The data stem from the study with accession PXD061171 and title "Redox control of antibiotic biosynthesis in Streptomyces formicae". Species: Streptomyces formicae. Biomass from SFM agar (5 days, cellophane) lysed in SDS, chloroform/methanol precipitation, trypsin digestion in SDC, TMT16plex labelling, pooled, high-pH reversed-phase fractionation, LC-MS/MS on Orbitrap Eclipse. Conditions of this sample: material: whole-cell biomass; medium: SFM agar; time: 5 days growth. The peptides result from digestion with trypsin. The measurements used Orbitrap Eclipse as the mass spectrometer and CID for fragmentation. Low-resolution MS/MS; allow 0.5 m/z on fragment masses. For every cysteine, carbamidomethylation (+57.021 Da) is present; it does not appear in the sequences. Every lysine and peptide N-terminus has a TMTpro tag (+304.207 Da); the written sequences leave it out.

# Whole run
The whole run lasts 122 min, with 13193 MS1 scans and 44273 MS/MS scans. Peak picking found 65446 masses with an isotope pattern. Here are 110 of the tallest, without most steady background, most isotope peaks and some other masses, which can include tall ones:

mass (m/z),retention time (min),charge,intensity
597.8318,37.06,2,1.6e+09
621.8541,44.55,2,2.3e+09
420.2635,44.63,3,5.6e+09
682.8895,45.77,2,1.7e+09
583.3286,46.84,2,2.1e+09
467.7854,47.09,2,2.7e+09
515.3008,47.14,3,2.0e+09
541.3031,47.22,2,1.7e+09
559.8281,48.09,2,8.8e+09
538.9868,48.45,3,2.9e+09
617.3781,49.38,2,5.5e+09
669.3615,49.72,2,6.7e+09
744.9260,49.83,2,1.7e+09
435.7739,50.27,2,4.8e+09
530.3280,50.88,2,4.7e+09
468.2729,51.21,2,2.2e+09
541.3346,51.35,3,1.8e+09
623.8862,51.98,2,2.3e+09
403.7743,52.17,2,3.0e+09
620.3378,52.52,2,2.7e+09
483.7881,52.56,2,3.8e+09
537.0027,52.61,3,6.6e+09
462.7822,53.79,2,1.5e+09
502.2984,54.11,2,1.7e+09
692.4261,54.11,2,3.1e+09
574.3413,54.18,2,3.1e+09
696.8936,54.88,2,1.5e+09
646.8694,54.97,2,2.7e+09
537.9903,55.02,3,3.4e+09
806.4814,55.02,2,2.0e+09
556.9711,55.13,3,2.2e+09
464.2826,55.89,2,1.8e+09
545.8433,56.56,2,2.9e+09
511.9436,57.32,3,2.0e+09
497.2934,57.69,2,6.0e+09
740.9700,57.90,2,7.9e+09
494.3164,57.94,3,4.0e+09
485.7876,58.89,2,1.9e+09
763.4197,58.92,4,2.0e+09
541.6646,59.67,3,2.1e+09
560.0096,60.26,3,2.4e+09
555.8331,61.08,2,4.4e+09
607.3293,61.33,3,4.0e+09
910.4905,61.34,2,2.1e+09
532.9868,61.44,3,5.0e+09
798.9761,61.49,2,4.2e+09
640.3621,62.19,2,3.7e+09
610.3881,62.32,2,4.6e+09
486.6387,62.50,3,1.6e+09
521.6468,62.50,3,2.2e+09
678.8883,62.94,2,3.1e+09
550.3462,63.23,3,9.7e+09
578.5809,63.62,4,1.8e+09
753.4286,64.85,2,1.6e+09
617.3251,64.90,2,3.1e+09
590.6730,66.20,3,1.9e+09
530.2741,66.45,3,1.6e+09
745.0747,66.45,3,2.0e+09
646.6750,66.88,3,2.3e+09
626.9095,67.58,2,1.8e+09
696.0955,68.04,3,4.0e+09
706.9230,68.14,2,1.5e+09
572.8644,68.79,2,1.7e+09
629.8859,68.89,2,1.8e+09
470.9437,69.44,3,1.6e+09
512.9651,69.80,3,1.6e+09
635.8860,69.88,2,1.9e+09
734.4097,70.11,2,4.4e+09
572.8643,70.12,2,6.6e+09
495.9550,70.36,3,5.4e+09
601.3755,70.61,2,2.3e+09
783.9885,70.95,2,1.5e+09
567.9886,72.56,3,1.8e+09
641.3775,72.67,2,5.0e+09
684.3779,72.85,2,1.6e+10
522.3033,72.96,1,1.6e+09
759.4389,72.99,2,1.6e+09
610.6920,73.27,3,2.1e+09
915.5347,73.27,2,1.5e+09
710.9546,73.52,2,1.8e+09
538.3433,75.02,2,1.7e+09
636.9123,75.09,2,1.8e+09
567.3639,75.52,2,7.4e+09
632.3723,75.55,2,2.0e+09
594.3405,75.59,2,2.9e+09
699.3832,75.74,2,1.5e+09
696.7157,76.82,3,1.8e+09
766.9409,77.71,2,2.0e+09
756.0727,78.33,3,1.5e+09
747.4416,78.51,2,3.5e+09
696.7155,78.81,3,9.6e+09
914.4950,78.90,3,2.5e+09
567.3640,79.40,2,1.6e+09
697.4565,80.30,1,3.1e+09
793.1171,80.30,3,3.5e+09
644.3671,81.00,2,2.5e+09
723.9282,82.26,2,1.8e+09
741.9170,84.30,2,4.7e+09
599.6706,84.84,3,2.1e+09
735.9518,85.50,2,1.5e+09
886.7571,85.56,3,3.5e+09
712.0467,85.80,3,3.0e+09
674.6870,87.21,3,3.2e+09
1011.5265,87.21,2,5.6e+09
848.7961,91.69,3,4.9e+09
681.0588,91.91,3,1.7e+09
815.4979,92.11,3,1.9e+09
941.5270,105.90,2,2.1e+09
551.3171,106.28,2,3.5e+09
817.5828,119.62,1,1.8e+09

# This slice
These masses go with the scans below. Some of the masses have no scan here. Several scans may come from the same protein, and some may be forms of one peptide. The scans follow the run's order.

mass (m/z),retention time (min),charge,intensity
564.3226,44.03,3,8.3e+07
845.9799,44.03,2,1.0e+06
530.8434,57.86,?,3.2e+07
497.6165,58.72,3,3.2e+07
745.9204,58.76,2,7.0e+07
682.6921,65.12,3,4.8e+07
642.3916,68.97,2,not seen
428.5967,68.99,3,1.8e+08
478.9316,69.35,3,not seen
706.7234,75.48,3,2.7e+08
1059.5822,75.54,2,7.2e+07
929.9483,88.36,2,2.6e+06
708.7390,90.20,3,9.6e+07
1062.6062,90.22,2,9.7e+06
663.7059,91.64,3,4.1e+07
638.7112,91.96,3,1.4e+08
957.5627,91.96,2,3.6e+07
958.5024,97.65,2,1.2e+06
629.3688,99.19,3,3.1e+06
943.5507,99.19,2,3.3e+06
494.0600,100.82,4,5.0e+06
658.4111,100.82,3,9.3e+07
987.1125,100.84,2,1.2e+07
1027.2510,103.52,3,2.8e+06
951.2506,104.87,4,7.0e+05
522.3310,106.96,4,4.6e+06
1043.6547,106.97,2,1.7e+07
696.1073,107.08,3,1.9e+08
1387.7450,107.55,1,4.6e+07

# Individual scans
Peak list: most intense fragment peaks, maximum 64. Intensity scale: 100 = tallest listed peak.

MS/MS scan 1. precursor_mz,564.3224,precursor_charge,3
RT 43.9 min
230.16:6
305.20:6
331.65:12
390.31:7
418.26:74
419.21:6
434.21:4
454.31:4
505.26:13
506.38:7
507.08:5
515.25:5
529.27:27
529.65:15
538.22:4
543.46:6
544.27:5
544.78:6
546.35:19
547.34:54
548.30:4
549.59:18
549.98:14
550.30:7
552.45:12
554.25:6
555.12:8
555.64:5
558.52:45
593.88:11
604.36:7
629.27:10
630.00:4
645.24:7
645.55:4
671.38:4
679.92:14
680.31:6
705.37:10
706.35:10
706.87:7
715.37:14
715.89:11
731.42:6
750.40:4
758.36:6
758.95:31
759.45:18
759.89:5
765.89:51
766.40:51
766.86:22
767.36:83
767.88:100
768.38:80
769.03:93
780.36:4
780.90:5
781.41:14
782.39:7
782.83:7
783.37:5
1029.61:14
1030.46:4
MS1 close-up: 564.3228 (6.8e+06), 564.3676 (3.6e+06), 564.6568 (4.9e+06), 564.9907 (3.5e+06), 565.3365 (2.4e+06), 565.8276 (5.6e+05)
Marked peaks: y4 (434.21), y5 +A (505.26), y6 +V (604.36), y7 +T (705.37), y10 +PNL (1029.61), y10++ (515.25), b3++ +NSR (331.65), b4 +P (759.45), b9++ (629.27), b10++ +T (679.92), b11++ +A (715.37), b12++ +S (758.95), b11-H2O++ (706.35), parent-H2O+++ (558.52), y10 isotope (1030.46)
Suggested sequence: NSRPNLTVATASR
ID confidence: 99%
Competing matches: none

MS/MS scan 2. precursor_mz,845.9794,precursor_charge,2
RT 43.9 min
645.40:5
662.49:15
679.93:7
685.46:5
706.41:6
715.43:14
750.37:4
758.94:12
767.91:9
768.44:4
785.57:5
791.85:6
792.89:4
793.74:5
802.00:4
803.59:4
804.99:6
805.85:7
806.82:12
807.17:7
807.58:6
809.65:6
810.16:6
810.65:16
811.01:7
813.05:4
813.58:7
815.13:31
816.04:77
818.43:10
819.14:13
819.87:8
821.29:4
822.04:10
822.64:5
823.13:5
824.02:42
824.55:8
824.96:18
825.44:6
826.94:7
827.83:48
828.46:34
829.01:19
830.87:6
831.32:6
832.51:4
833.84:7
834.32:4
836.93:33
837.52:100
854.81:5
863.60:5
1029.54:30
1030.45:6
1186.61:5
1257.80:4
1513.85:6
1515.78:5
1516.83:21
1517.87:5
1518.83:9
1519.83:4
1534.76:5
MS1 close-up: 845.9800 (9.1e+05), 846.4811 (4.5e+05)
The same neutral mass as scan 1, at another charge and at about the same time. Recurring here: that scan's b11++, b12++ and y10.
Marked peaks: y8 (818.43), y10 +PN (1029.54), b3 +NSR (662.49), b8 (1186.61), b9 +A (1257.80), b11++ +TA (715.43), b12 +S (1516.83), b12++ (758.94), b3-NH3 (645.40), parent-H2O++ (836.93), y10 isotope (1030.45), b12 isotope (1517.87)
Suggested sequence: NSRPNLTVATASR
ID confidence: 99%
Competing matches: none

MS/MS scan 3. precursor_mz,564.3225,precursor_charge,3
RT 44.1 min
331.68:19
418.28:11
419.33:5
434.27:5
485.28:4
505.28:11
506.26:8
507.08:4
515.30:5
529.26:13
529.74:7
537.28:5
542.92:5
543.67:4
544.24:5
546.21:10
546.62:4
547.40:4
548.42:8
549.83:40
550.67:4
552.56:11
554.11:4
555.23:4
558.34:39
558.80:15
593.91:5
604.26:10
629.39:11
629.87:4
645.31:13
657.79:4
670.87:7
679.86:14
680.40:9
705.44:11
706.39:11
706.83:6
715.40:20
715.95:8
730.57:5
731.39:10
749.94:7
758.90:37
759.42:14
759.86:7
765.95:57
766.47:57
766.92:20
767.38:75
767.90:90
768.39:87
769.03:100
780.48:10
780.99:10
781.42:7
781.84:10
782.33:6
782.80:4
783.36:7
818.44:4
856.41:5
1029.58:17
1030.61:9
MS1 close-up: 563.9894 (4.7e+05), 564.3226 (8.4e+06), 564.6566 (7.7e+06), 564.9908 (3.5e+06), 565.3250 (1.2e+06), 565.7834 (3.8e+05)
Same precursor as scan 1 and at about the same time. The peaks in common include scan 1's b11++, b12++, y4, y5, y6, y7, y10 and y10++.
Marked peaks: y4 (434.27), y5 +A (505.28), y6 +V (604.26), y7 +T (705.44), y8 +L (818.44), y10 +PN (1029.58), y10++ (515.30), b3++ +NSR (331.68), b4 +P (759.42), b7++ +NLT (544.24), b9++ +VA (629.39), b10++ +T (679.86), b11++ +A (715.40), b12++ +S (758.90), b3-NH3 (645.31), b11-H2O++ (706.39), a4 (731.39), parent-H2O+++ (558.34), y10 isotope (1030.61)
Suggested sequence: NSRPNLTVATASR
ID confidence: 99%
Competing matches: none

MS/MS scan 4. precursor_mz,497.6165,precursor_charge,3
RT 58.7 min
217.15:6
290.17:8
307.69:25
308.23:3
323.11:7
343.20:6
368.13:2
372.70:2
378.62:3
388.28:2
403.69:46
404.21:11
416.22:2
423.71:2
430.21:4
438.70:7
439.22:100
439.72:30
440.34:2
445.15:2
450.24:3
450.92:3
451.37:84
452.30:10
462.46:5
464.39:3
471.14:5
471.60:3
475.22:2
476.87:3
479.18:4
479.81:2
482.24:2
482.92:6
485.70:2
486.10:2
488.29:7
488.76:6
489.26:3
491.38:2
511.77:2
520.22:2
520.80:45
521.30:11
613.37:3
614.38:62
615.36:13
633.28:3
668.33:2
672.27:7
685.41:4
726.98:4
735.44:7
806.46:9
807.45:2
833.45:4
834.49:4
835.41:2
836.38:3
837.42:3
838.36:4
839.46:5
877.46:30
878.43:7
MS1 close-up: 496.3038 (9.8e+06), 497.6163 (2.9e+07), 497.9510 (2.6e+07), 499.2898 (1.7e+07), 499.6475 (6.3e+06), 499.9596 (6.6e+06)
Marked peaks: y1 +K (451.37), y2 +Y (614.38), y2++ (307.69), y3 +A (685.41), b4 (735.44), b5 +A (806.46), b5++ (403.69), b6 +A (877.46), b6++ (439.22), b7++ +Y (520.80), y1 isotope (452.30), y2 isotope (615.36), b5 isotope (807.45), b6 isotope (878.43)
Suggested sequence: DSLDAAYK
ID confidence: 99%
Competing matches: none

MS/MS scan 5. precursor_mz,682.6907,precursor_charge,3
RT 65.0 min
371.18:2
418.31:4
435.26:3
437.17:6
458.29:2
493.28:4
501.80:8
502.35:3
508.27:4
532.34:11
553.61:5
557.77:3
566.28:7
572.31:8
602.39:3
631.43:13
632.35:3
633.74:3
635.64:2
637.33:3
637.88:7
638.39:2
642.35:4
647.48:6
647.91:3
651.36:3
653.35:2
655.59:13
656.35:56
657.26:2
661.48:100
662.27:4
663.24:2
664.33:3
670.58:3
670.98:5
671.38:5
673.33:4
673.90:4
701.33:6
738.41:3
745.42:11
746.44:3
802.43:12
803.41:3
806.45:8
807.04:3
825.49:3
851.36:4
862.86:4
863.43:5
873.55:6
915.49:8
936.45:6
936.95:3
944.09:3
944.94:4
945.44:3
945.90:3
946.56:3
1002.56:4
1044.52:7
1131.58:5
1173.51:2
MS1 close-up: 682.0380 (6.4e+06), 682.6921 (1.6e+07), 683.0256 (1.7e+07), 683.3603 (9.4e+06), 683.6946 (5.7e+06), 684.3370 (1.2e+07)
Marked peaks: y3 +LM[Oxidation]R (435.26), y4 +H (572.31), y5 +E (701.33), y6 +T (802.43), y7 +L (915.49), y7++ (458.29), y8 +E (1044.52), y9 +E (1173.51), y10++ +Q (651.36), b1 +L (418.31), b2 +N (532.34), b3 +V (631.43), b4 +N (745.42), b5 +Q (873.55), b6 +E (1002.56), b6++ (501.80), b7 +E (1131.58), b7++ (566.28), b13++ (936.45), b3 isotope (632.35), b4 isotope (746.44), y6 isotope (803.41)
Suggested sequence: LNVNQEELTEHLM[Oxidation]R
ID confidence: 99%
Competing matches: none

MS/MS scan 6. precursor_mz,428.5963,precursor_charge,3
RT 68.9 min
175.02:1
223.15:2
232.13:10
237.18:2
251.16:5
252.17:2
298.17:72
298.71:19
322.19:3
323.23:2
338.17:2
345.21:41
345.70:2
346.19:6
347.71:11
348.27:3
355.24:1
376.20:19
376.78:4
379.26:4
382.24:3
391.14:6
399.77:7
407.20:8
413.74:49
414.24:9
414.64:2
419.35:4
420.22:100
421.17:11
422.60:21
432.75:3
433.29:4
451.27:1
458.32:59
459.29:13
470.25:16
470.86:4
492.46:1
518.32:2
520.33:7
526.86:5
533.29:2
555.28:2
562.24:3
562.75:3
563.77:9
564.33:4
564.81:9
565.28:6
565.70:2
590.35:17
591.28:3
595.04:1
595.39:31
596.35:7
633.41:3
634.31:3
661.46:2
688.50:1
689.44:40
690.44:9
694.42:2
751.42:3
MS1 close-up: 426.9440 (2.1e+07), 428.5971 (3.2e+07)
Marked peaks: y2 +GR (232.13), y3 +L (345.21), y4 +L (458.32), y5 +H (595.39), y5++ (298.17), y6 +V (694.42), y6++ (347.71), y7 +G (751.42), y7++ (376.20), y8++ +L (432.75), b1 +D (420.22), b2 +L (533.29), b3 +G (590.35), b4 +V (689.44), b5++ +H (413.74), b6++ +L (470.25), b7++ +L (526.86), parent-H2O+++ (422.60), b1 isotope (421.17), y4 isotope (459.29), b3 isotope (591.28), y5 isotope (596.35), b4 isotope (690.44)
Suggested sequence: DLGVHLLGR
ID confidence: 98%
Competing matches: none

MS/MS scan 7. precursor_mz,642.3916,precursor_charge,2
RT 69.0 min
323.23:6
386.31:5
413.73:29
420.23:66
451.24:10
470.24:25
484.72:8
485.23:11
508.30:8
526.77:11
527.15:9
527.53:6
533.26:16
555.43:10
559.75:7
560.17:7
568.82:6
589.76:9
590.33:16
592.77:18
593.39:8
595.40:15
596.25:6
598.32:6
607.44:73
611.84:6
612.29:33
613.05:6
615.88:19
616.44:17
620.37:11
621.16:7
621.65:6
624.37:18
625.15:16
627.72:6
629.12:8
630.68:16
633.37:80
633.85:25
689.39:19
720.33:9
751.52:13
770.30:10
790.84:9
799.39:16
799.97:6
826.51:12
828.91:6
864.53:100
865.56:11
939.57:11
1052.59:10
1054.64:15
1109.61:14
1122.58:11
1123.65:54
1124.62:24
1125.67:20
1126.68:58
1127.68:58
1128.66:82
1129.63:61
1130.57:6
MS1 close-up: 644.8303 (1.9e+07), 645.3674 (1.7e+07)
The same neutral mass as scan 6, at another charge and at about the same time. Shared peaks include that scan's b2, b3, b4, b5++, b6++, b7++, y5 and y7.
Marked peaks: y5 (595.40), y7 +GV (751.52), y8 +L (864.53), b1 +D (420.23), b2 +L (533.26), b3 +G (590.33), b4 +V (689.39), b5 +H (826.51), b5++ (413.73), b6 +L (939.57), b6++ (470.24), b7 +L (1052.59), b7++ (526.77), b8 +G (1109.61), b8++ (555.43), parent-H2O++ (633.37), y5 isotope (596.25), y8 isotope (865.56)
Suggested sequence: DLGVHLLGR
ID confidence: 99%
Competing matches: none

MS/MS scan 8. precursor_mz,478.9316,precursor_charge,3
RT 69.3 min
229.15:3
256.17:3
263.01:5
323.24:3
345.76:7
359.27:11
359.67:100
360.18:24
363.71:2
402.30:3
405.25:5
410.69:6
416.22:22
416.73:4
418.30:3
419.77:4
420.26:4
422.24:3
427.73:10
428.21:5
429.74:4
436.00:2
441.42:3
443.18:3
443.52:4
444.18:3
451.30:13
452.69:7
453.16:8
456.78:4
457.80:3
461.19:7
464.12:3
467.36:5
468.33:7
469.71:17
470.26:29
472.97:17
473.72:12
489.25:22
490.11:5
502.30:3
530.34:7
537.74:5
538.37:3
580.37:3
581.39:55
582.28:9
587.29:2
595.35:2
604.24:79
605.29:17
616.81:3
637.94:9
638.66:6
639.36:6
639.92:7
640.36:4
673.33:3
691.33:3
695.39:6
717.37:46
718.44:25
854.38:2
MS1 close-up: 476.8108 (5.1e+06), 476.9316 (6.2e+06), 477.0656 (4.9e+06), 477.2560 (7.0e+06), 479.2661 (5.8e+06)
Marked peaks: y4 (489.25), y5 +D (604.24), y6 +I (717.37), y6++ (359.27), y7 +H (854.38), y7++ (427.73), b1 +Y (468.33), b2 +L (581.39), b3++ +H (360.18), b4++ +I (416.22), b6++ +DG (502.30), parent-H2O+++ (472.97), y4 isotope (490.11), b2 isotope (582.28), y5 isotope (605.29)
Suggested sequence: YLHIDGAWR
ID confidence: 99%
Competing matches: none

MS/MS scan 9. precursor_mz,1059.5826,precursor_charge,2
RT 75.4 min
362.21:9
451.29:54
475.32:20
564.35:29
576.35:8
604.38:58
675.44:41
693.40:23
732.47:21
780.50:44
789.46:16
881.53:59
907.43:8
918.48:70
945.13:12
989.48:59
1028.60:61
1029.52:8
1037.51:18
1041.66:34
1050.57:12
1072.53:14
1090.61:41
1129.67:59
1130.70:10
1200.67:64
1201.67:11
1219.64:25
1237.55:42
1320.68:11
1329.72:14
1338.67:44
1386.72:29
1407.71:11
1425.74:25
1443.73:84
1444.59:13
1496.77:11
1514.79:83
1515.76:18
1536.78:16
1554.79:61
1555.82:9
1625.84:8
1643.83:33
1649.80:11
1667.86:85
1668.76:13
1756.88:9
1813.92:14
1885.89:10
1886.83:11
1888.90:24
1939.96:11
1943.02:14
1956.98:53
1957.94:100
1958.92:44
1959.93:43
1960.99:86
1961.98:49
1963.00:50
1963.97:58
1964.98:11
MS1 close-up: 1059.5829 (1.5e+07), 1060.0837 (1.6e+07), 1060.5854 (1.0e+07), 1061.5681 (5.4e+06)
Marked peaks: y1 +K (451.29), y2 +L (564.35), y3 +E (693.40), y4 +S (780.50), y5 +T (881.53), y6 +F (1028.60), y7 +T (1129.67), y8 +A (1200.67), y9 +E (1329.72), y10 +G (1386.72), y11 +G (1443.73), y12 +A (1514.79), y13 +E (1643.83), y14 +L (1756.88), b1 +G (362.21), b2 +L (475.32), b3 +E (604.38), b4 +A (675.44), b5 +G (732.47), b6 +G (789.46), b7 +E (918.48), b8 +A (989.48), b9 +T (1090.61), b10 +F (1237.55), b11 +T (1338.67), b12 +S (1425.74), b13 +E (1554.79), b14 +L (1667.86), y12-H2O (1496.77), y13-H2O (1625.84), b9-H2O (1072.53), b10-H2O (1219.64), b11-H2O (1320.68), b12-H2O (1407.71), b13-H2O (1536.78), b14-H2O (1649.80), a3 (576.35), parent-H2O++ (1050.57), y6 isotope (1029.52), y7 isotope (1130.70), y8 isotope (1201.67), y11 isotope (1444.59), y12 isotope (1515.76), b13 isotope (1555.82), b14 isotope (1668.76)
Suggested sequence: GLEAGGEATFTSELK
ID confidence: 99%
Competing matches: none

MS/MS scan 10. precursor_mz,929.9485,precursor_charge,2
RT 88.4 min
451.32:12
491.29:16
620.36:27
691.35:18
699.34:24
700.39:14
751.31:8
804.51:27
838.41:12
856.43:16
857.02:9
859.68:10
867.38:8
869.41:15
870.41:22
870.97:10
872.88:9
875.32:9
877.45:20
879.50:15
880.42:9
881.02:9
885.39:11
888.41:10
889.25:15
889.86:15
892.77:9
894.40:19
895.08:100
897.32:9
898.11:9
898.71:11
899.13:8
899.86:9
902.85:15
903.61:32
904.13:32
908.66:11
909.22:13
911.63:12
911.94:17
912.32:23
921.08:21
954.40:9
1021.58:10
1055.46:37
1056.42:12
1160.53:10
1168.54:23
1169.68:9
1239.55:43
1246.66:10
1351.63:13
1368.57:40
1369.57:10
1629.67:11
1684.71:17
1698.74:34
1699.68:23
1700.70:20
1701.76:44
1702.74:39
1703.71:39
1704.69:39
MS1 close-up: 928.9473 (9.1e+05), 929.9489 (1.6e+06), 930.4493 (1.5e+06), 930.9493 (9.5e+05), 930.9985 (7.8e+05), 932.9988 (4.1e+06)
Marked peaks: y3 +FER (451.32), y6 +GWG (751.31), y7 +S (838.41), y9 +GC (1055.46), y10 +L (1168.54), y11 +A (1239.55), y12 +E (1368.57), b1 +W (491.29), b2 +E (620.36), b3 +A (691.35), b4 +L (804.51), b6 +GC (1021.58), b9 +SGW (1351.63), b12 +GFE (1684.71), parent-H2O++ (921.08), y9 isotope (1056.42), y10 isotope (1169.68), y12 isotope (1369.57)
Suggested sequence: WEALGCSGWGFER
ID confidence: 99%
Competing matches: none

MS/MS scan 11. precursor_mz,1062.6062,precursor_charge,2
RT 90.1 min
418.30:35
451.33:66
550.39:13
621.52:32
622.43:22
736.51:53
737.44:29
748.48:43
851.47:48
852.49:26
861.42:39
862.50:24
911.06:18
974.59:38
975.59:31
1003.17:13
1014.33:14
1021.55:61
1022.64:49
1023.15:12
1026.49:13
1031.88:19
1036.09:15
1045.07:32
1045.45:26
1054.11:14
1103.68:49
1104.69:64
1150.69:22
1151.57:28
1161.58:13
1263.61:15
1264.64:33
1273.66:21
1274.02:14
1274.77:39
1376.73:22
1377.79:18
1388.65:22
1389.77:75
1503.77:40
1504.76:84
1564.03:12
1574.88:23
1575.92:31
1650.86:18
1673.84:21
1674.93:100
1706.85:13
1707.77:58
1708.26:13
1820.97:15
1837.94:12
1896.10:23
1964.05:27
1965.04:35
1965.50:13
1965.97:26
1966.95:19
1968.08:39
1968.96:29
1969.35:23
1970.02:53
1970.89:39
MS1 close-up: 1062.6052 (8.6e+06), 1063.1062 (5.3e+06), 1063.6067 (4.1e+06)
Marked peaks: y1 +K (451.33), y2 +V (550.39), y3 +A (621.52), y4 +D (736.51), y5 +D (851.47), y7 +GI (1021.55), y8 +E (1150.69), y9 +L (1263.61), y10 +L (1376.73), y14 (1706.85), b1 +I (418.30), b5 (748.48), b6 +L (861.42), b7 +L (974.59), b8 +E (1103.68), b10 +GI (1273.66), b11 +D (1388.65), b12 +D (1503.77), b13 +A (1574.88), b14 +V (1673.84), y4 isotope (737.44), y5 isotope (852.49), b6 isotope (862.50), y7 isotope (1022.64), y10 isotope (1377.79)
Suggested sequence: IGSGELLEGIDDAVK
ID confidence: 99%
Competing matches: none

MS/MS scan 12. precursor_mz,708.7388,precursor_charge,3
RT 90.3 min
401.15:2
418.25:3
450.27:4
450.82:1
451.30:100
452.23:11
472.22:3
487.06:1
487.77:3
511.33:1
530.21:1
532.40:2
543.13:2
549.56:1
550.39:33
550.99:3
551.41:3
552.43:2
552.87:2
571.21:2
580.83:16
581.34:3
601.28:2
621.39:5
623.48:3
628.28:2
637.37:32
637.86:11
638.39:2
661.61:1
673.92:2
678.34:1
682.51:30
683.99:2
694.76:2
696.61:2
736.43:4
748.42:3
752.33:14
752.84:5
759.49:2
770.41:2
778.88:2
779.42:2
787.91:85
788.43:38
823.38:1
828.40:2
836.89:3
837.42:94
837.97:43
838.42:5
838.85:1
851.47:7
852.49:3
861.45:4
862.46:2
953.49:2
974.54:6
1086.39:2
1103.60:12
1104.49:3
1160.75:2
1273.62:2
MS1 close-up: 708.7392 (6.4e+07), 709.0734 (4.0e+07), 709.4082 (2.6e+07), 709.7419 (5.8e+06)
The same neutral mass as scan 11, in a different charge state and at about the same time. Recurring here: scan 11's b7, b8, b10, y1, y2, y3, y4 and y5.
Marked peaks: y1 +K (451.30), y2 +V (550.39), y3 +A (621.39), y4 +D (736.43), y5 +D (851.47), b1 +I (418.25), b5 (748.42), b6 +L (861.45), b7 +L (974.54), b7++ (487.77), b8 +E (1103.60), b9 +G (1160.75), b9++ (580.83), b10 +I (1273.62), b10++ (637.37), b11++ +D (694.76), b12++ +D (752.33), b13++ +A (787.91), b14++ +V (837.42), y9-H2O++ (623.48), b13-H2O++ (778.88), b14-H2O++ (828.40), y1 isotope (452.23), y5 isotope (852.49), b6 isotope (862.46), b8 isotope (1104.49)
Suggested sequence: IGSGELLEGIDDAVK
ID confidence: 99%
Competing matches: none

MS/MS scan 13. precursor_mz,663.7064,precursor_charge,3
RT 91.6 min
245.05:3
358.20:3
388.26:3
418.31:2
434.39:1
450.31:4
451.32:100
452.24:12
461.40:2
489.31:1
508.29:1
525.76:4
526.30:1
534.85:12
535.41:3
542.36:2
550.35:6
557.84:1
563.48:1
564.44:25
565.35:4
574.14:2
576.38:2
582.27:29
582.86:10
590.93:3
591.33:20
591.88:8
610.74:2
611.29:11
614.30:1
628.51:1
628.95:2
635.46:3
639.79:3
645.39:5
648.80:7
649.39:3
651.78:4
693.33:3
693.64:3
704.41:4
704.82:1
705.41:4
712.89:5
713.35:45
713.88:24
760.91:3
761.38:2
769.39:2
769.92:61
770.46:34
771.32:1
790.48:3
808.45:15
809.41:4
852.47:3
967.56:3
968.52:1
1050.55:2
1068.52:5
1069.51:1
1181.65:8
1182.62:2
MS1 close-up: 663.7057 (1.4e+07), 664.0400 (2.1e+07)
Marked peaks: y1 +K (451.32), y2 +L (564.44), y3 +E (693.33), y4 +D (808.45), b1 +L (418.31), b2 +A (489.31), b3 +S (576.38), b4 +E (705.41), b5 +F (852.47), b6 +D (967.56), b7 +T (1068.52), b7++ (534.85), b8 +L (1181.65), b8++ (591.33), b9++ +D (648.80), b10++ +E (713.35), b11++ +L (769.92), y4-H2O (790.48), b7-H2O (1050.55), b7-H2O++ (525.76), b8-H2O++ (582.27), b9-H2O++ (639.79), b10-H2O++ (704.41), b11-H2O++ (760.91), y1 isotope (452.24), y2 isotope (565.35), y4 isotope (809.41), b6 isotope (968.52), b7 isotope (1069.51), b8 isotope (1182.62)
Suggested sequence: LASEFDTLDELK
ID confidence: 99%
Competing matches: none

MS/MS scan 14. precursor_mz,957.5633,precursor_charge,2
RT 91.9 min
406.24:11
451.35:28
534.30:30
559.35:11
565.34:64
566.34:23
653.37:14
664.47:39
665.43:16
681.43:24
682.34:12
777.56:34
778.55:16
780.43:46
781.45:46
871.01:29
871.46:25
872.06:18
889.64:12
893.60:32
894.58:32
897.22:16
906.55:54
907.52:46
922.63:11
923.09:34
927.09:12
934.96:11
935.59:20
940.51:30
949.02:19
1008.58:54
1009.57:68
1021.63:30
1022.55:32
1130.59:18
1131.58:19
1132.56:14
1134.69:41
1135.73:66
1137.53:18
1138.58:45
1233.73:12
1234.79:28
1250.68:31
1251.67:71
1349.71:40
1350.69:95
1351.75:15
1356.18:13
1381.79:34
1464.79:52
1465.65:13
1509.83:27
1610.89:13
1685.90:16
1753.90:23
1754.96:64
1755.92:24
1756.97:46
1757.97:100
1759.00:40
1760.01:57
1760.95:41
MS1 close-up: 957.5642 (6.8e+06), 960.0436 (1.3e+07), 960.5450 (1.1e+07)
Marked peaks: y1 +K (451.35), y2 +N (565.34), y3 +V (664.47), y4 +L (777.56), y5 +E (906.55), y6 +D (1021.63), y7 +L (1134.69), y8 +V (1233.73), b1 +T (406.24), b2 +Q (534.30), b3 +F (681.43), b4 +V (780.43), b5 +L (893.60), b6 +D (1008.58), b7 +E (1137.53), b8 +L (1250.68), b9 +V (1349.71), a3 (653.37), y2 isotope (566.34), y3 isotope (665.43), b3 isotope (682.34), y4 isotope (778.55)
Suggested sequence: TQFVLDELVNK
ID confidence: 99%
Competing matches: none

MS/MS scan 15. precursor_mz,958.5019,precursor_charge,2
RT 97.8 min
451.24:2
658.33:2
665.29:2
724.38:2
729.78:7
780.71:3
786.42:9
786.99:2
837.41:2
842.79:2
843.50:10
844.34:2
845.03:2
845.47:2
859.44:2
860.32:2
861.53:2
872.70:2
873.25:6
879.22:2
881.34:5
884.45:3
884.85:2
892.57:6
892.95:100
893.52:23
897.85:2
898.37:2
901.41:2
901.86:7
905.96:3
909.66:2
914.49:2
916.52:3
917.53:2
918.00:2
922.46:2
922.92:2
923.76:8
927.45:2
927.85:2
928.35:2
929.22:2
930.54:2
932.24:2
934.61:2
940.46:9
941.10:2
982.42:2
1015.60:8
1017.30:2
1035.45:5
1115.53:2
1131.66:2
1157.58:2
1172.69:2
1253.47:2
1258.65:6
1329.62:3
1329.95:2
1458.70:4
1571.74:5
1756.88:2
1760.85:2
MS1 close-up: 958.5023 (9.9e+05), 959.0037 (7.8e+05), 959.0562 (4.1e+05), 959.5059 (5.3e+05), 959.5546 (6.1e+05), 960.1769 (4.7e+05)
Marked peaks: y8 (901.41), b5 (916.52), b6 +V (1015.60), b8 +NE (1258.65), b9 +A (1329.62), b10 +E (1458.70), b11 +L (1571.74), y8-NH3 (884.45), a13 (1756.88)
Suggested sequence: FYTEAVNEAELNVL
ID confidence: 90%
Competing matches: none

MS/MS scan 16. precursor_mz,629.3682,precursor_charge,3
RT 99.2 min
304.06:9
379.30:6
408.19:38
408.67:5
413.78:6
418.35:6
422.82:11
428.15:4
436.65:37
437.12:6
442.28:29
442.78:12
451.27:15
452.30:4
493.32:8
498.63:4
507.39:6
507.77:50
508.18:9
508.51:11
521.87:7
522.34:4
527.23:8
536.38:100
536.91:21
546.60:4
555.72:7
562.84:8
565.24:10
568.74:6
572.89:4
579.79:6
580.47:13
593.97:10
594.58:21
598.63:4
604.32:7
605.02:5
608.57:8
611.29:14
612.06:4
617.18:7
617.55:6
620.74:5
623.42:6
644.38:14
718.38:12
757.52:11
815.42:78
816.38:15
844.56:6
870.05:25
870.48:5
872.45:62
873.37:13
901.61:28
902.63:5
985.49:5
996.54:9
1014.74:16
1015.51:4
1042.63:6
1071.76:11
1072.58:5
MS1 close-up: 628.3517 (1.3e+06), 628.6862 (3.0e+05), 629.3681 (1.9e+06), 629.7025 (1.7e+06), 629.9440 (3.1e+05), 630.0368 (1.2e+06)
Marked peaks: y2 +RE (304.06), y6 (718.38), y7 +P (815.42), y7++ (408.19), y8 +G (872.45), y8++ (436.65), y9 +I (985.49), y9++ (493.32), y10 +G (1042.63), y10++ (521.87), y11++ +S (565.24), b1 +L (418.35), b4 +LLL (757.52), b5 +S (844.56), b5++ (422.82), b6 +G (901.61), b7 +I (1014.74), b7++ (507.77), b8 +G (1071.76), b8++ (536.38), b14++ (870.05), b3 or y5-NH3 (644.38), y7 isotope (816.38), y8 isotope (873.37), b6 isotope (902.63), b8 isotope (1072.58)
Suggested sequence: LLLLSGIGPGDELRE
ID confidence: 99%
Competing matches: none

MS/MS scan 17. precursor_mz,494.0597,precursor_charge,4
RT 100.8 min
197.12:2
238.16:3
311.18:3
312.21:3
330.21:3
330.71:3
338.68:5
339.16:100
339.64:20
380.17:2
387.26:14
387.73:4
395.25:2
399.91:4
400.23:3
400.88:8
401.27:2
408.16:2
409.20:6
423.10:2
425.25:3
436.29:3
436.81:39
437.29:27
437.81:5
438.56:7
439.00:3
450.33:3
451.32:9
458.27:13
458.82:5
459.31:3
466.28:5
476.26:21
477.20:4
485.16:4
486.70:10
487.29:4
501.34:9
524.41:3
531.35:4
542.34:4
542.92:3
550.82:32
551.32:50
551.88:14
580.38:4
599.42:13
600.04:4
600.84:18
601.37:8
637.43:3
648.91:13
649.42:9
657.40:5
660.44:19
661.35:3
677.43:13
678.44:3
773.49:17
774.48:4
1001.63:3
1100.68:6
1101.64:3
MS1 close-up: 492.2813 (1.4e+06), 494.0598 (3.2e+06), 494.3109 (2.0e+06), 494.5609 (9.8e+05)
Marked peaks: y1 +K (451.32), y2 +E (580.38), y3 +P (677.43), y3++ (339.16), y6++ +VPV (486.70), y8++ +VE (600.84), y9++ +L (657.40), b2 +LL (531.35), b3 +E (660.44), b4 +L (773.49), b4++ (387.26), b5++ +V (436.81), b6 +E (1001.63), b6++ (501.34), b7 +V (1100.68), b7++ (550.82), b8++ +P (599.42), b3 isotope (661.35), y3 isotope (678.44), b4 isotope (774.48)
Suggested sequence: LLELVEVPVPEK
ID confidence: 99%
Competing matches: none

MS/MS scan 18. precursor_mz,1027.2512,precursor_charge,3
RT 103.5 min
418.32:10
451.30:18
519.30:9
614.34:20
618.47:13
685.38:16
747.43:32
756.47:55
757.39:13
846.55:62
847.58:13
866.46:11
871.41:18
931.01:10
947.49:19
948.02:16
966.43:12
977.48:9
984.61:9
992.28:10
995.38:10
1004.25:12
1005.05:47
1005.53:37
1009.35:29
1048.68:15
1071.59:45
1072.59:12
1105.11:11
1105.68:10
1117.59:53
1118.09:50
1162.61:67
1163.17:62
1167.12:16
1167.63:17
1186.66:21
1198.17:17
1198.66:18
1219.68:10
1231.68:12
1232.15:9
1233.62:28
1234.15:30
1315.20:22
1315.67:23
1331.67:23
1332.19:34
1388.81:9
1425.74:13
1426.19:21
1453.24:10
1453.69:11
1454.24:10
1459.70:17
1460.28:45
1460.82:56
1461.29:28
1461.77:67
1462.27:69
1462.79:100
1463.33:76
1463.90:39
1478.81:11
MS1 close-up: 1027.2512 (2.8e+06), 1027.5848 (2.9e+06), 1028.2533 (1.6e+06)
Against scan 4, this peptide measures about 1588.90 Da heavier. Shared peaks include scan 4's y1, y2 and y3. Moved by the same mass, divided by the ion's charge: that scan's b6++ to 1234.15 (b17++ here), b7++ to 1315.67 (b18++ here).
Marked peaks: y1 +K (451.30), y2 +Y (614.34), y3 +A (685.38), y4 +A (756.47), y5 +D (871.41), y6 +L (984.61), y7 +S (1071.59), y8 +D (1186.66), y10++ +LK (866.46), y11++ +E (931.01), y14++ +PFE (1117.59), y15++ +V (1167.63), y16++ +E (1231.68), y18++ +TV (1332.19), b1 +L (418.32), b2 +T (519.30), b3 +V (618.47), b4 +E (747.43), b5 +V (846.55), b8 +PFE (1219.68), b10 +EL (1461.77), b11++ +K (947.49), b12++ +D (1005.05), b13++ +S (1048.68), b14++ +L (1105.11), b15++ +D (1162.61), b16++ +A (1198.66), b17++ +A (1234.15), b18++ +Y (1315.67), y4 isotope (757.39), b5 isotope (847.58)
Suggested sequence: LTVEVPFEELKDSLDAAYK
ID confidence: 99%
Competing matches: none

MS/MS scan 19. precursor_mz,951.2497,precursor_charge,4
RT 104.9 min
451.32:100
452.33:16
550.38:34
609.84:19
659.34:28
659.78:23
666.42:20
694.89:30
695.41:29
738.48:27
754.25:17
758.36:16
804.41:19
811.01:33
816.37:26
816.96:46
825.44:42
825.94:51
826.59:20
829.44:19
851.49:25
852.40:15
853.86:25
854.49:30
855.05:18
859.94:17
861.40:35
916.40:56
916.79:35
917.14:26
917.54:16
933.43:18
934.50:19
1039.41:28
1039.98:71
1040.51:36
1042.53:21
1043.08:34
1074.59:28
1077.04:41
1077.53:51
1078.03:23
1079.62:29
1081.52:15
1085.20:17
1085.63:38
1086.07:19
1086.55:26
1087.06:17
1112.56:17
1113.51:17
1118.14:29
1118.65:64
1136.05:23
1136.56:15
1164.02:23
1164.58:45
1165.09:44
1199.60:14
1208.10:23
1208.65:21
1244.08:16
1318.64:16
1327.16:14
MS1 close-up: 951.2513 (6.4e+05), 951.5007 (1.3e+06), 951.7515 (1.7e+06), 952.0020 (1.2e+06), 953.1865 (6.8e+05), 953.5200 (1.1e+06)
Compared with scan 11, the neutral mass is about 1677.77 Da heavier. Shared peaks include that scan's y1, y2 and y5.
Marked peaks: y1 +K (451.32), y2 +V (550.38), y5 +DDA (851.49), y13++ (825.44), y17++ (1042.53), y18++ +S (1086.07), y19++ +V (1136.05), y20++ +G (1164.58), y21++ +S (1208.10), b5 (804.41), b19++ (1077.53), b24++ (1327.16), y1 isotope (452.33), y5 isotope (852.40)
Suggested sequence: VDGEVLEDGVASGVSYTIGSGELLEGIDDAVK
ID confidence: 90%
Competing matches: none

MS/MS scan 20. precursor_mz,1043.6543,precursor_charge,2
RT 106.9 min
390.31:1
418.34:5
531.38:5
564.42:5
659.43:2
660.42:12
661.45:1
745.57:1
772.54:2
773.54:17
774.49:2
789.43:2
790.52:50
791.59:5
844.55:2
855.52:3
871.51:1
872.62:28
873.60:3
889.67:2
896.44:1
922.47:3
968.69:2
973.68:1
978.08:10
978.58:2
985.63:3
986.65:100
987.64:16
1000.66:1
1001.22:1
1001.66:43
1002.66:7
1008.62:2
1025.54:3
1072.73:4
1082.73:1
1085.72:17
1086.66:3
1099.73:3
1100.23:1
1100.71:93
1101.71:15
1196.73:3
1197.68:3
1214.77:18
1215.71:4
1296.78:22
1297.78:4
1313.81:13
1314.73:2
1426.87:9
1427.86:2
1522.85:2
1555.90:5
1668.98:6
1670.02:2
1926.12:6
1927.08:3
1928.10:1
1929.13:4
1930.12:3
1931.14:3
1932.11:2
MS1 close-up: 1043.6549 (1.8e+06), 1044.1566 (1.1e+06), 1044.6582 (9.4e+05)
Against scan 17, the neutral mass is about 113.08 Da heavier. Recurring here: that scan's b2, b3, b4, b6 and b7. Shifted by that mass: scan 17's y1 to 564.42 (y2 here), y3 to 790.52 (y4 here).
Marked peaks: y2 +KL (564.42), y4 +PE (790.52), y5 +V (889.67), y6 +P (986.65), y7 +V (1085.72), y8 +E (1214.77), y9 +V (1313.81), y10 +L (1426.87), y11 +E (1555.90), y12 +L (1668.98), b1 +L (418.34), b2 +L (531.38), b3 +E (660.42), b4 +L (773.54), b5 +V (872.62), b6 +E (1001.66), b7 +V (1100.71), b9 +PV (1296.78), b11 +PE (1522.85), b12++ +K (978.08), y4-H2O (772.54), y6-H2O (968.69), y8-H2O (1196.73), b7-H2O (1082.73), a1 (390.31), a7 (1072.73), b3 isotope (661.45), b4 isotope (774.49), y4 isotope (791.59), b5 isotope (873.60), y6 isotope (987.64), b6 isotope (1002.66), y7 isotope (1086.66), b7 isotope (1101.71), y8 isotope (1215.71), b9 isotope (1297.78), y9 isotope (1314.73), y10 isotope (1427.86), y12 isotope (1670.02)
Suggested sequence: LLELVEVPVPEKL
ID confidence: 99%
Competing matches: none

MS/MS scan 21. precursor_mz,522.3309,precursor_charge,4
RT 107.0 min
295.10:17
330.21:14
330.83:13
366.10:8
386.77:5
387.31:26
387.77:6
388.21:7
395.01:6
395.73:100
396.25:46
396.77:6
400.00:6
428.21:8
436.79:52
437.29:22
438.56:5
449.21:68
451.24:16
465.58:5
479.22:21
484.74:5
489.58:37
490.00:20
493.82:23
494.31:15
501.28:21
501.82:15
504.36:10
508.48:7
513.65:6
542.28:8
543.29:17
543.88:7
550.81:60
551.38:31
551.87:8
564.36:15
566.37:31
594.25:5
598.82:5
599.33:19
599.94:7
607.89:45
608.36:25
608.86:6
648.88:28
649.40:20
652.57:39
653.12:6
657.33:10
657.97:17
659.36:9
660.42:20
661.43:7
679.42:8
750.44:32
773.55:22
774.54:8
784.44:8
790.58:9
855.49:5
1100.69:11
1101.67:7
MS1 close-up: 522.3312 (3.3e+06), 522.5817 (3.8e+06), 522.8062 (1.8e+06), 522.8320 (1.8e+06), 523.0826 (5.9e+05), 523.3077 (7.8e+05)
Same neutral mass as scan 20, at another charge and at about the same time. Shared peaks include scan 20's b3, b4, b7, y2 and y4.
Marked peaks: y2 +KL (564.36), y4 +PE (790.58), y4++ (395.73), y6++ +PV (493.82), y7++ +V (543.29), y8++ +E (607.89), y9++ +V (657.33), b3 +LLE (660.42), b3++ (330.83), b4 +L (773.55), b6++ +VE (501.28), b7 +V (1100.69), b7++ (550.81), b3 isotope (661.43), b4 isotope (774.54), b7 isotope (1101.67)
Suggested sequence: LLELVEVPVPEKL
ID confidence: 99%
Competing matches: none

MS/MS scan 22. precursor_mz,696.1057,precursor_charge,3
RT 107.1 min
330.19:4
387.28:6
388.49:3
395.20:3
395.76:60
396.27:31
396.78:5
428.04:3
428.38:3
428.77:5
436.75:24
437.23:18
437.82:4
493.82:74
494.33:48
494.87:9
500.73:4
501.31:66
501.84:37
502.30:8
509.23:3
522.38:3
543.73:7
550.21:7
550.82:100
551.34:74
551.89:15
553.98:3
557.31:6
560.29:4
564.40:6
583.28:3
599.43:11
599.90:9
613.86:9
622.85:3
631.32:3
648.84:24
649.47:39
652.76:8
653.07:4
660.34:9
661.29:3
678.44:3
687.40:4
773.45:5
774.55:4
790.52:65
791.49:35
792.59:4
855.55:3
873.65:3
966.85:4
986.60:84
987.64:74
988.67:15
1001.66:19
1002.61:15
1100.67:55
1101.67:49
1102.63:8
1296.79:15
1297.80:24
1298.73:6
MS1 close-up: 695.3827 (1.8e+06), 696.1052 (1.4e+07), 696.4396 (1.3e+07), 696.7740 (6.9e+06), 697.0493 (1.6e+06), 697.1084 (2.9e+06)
Same neutral mass as scan 21, in a different charge state and at about the same time. The peaks in common include that scan's b3, b6++, b7, b7++, y2, y4, y4++ and y6++.
Marked peaks: y2 +KL (564.40), y4 +PE (790.52), y4++ (395.76), y6 +PV (986.60), y6++ (493.82), b3 +LLE (660.34), b6 +LVE (1001.66), b6++ (501.31), b7 +V (1100.67), b7++ (550.82), b9 +PV (1296.79), b3 isotope (661.29), y4 isotope (791.49), b6 isotope (1002.61), b7 isotope (1101.67)
Suggested sequence: LLELVEVPVPEKL
ID confidence: 99%
Competing matches: none

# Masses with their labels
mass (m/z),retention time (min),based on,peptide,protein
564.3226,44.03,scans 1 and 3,NSRPNLTVATASR,Choline dehydrogenase (A0A291QMQ5)
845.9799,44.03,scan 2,NSRPNLTVATASR,Choline dehydrogenase (A0A291QMQ5)
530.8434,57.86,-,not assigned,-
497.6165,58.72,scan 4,DSLDAAYK,tig
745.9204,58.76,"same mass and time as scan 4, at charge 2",DSLDAAYK,tig
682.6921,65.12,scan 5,LNVNQEELTEHLM[Oxidation]R,tig
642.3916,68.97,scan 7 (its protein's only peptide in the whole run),DLGVHLLGR,Dihydrofolate reductase (A0A291QM35) (rests on one peptide)
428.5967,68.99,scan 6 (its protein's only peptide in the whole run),DLGVHLLGR,Dihydrofolate reductase (A0A291QM35) (rests on one peptide)
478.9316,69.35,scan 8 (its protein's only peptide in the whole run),YLHIDGAWR,GNAT family N-acetyltransferase (A0ABY3WW34) (rests on one peptide)
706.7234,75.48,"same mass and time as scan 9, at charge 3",GLEAGGEATFTSELK,tig
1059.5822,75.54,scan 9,GLEAGGEATFTSELK,tig
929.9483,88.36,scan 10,WEALGCSGWGFER,Choline dehydrogenase (A0A291QMQ5)
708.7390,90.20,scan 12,IGSGELLEGIDDAVK,tig
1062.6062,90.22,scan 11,IGSGELLEGIDDAVK,tig
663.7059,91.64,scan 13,LASEFDTLDELK,tig
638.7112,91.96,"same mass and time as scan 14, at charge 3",TQFVLDELVNK,tig
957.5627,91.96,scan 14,TQFVLDELVNK,tig
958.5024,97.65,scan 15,FYTEAVNEAELNVL,tig
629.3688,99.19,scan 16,LLLLSGIGPGDELRE,Choline dehydrogenase (A0A291QMQ5)
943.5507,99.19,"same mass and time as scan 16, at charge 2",LLLLSGIGPGDELRE,Choline dehydrogenase (A0A291QMQ5)
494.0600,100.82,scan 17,LLELVEVPVPEK,tig
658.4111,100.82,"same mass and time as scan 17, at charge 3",LLELVEVPVPEK,tig
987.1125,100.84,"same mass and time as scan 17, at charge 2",LLELVEVPVPEK,tig
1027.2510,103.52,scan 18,LTVEVPFEELKDSLDAAYK,tig
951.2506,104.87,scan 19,VDGEVLEDGVASGVSYTIGSGELLEGIDDAVK,tig
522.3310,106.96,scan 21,LLELVEVPVPEKL,tig
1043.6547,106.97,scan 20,LLELVEVPVPEKL,tig
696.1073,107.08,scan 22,LLELVEVPVPEKL,tig
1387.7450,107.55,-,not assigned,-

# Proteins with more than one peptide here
- Scans 1, 2, 3, 10 and 16: 3 peptides of Choline dehydrogenase (KY5_7983c, A0A291QMQ5). These scans cover residues 106-118, 207-219 and 263-277 of its 508 residues.
- Scans 4, 5, 9, 11, 12, 13, 14, 15, 17, 18, 19, 20, 21 and 22: 11 peptides of Trigger factor (tig, A0A291Q7S0). These scans cover residues 15-33, 75-88, 173-219, 252-263, 290-302, 354-364 and 367-380 of its 462 residues.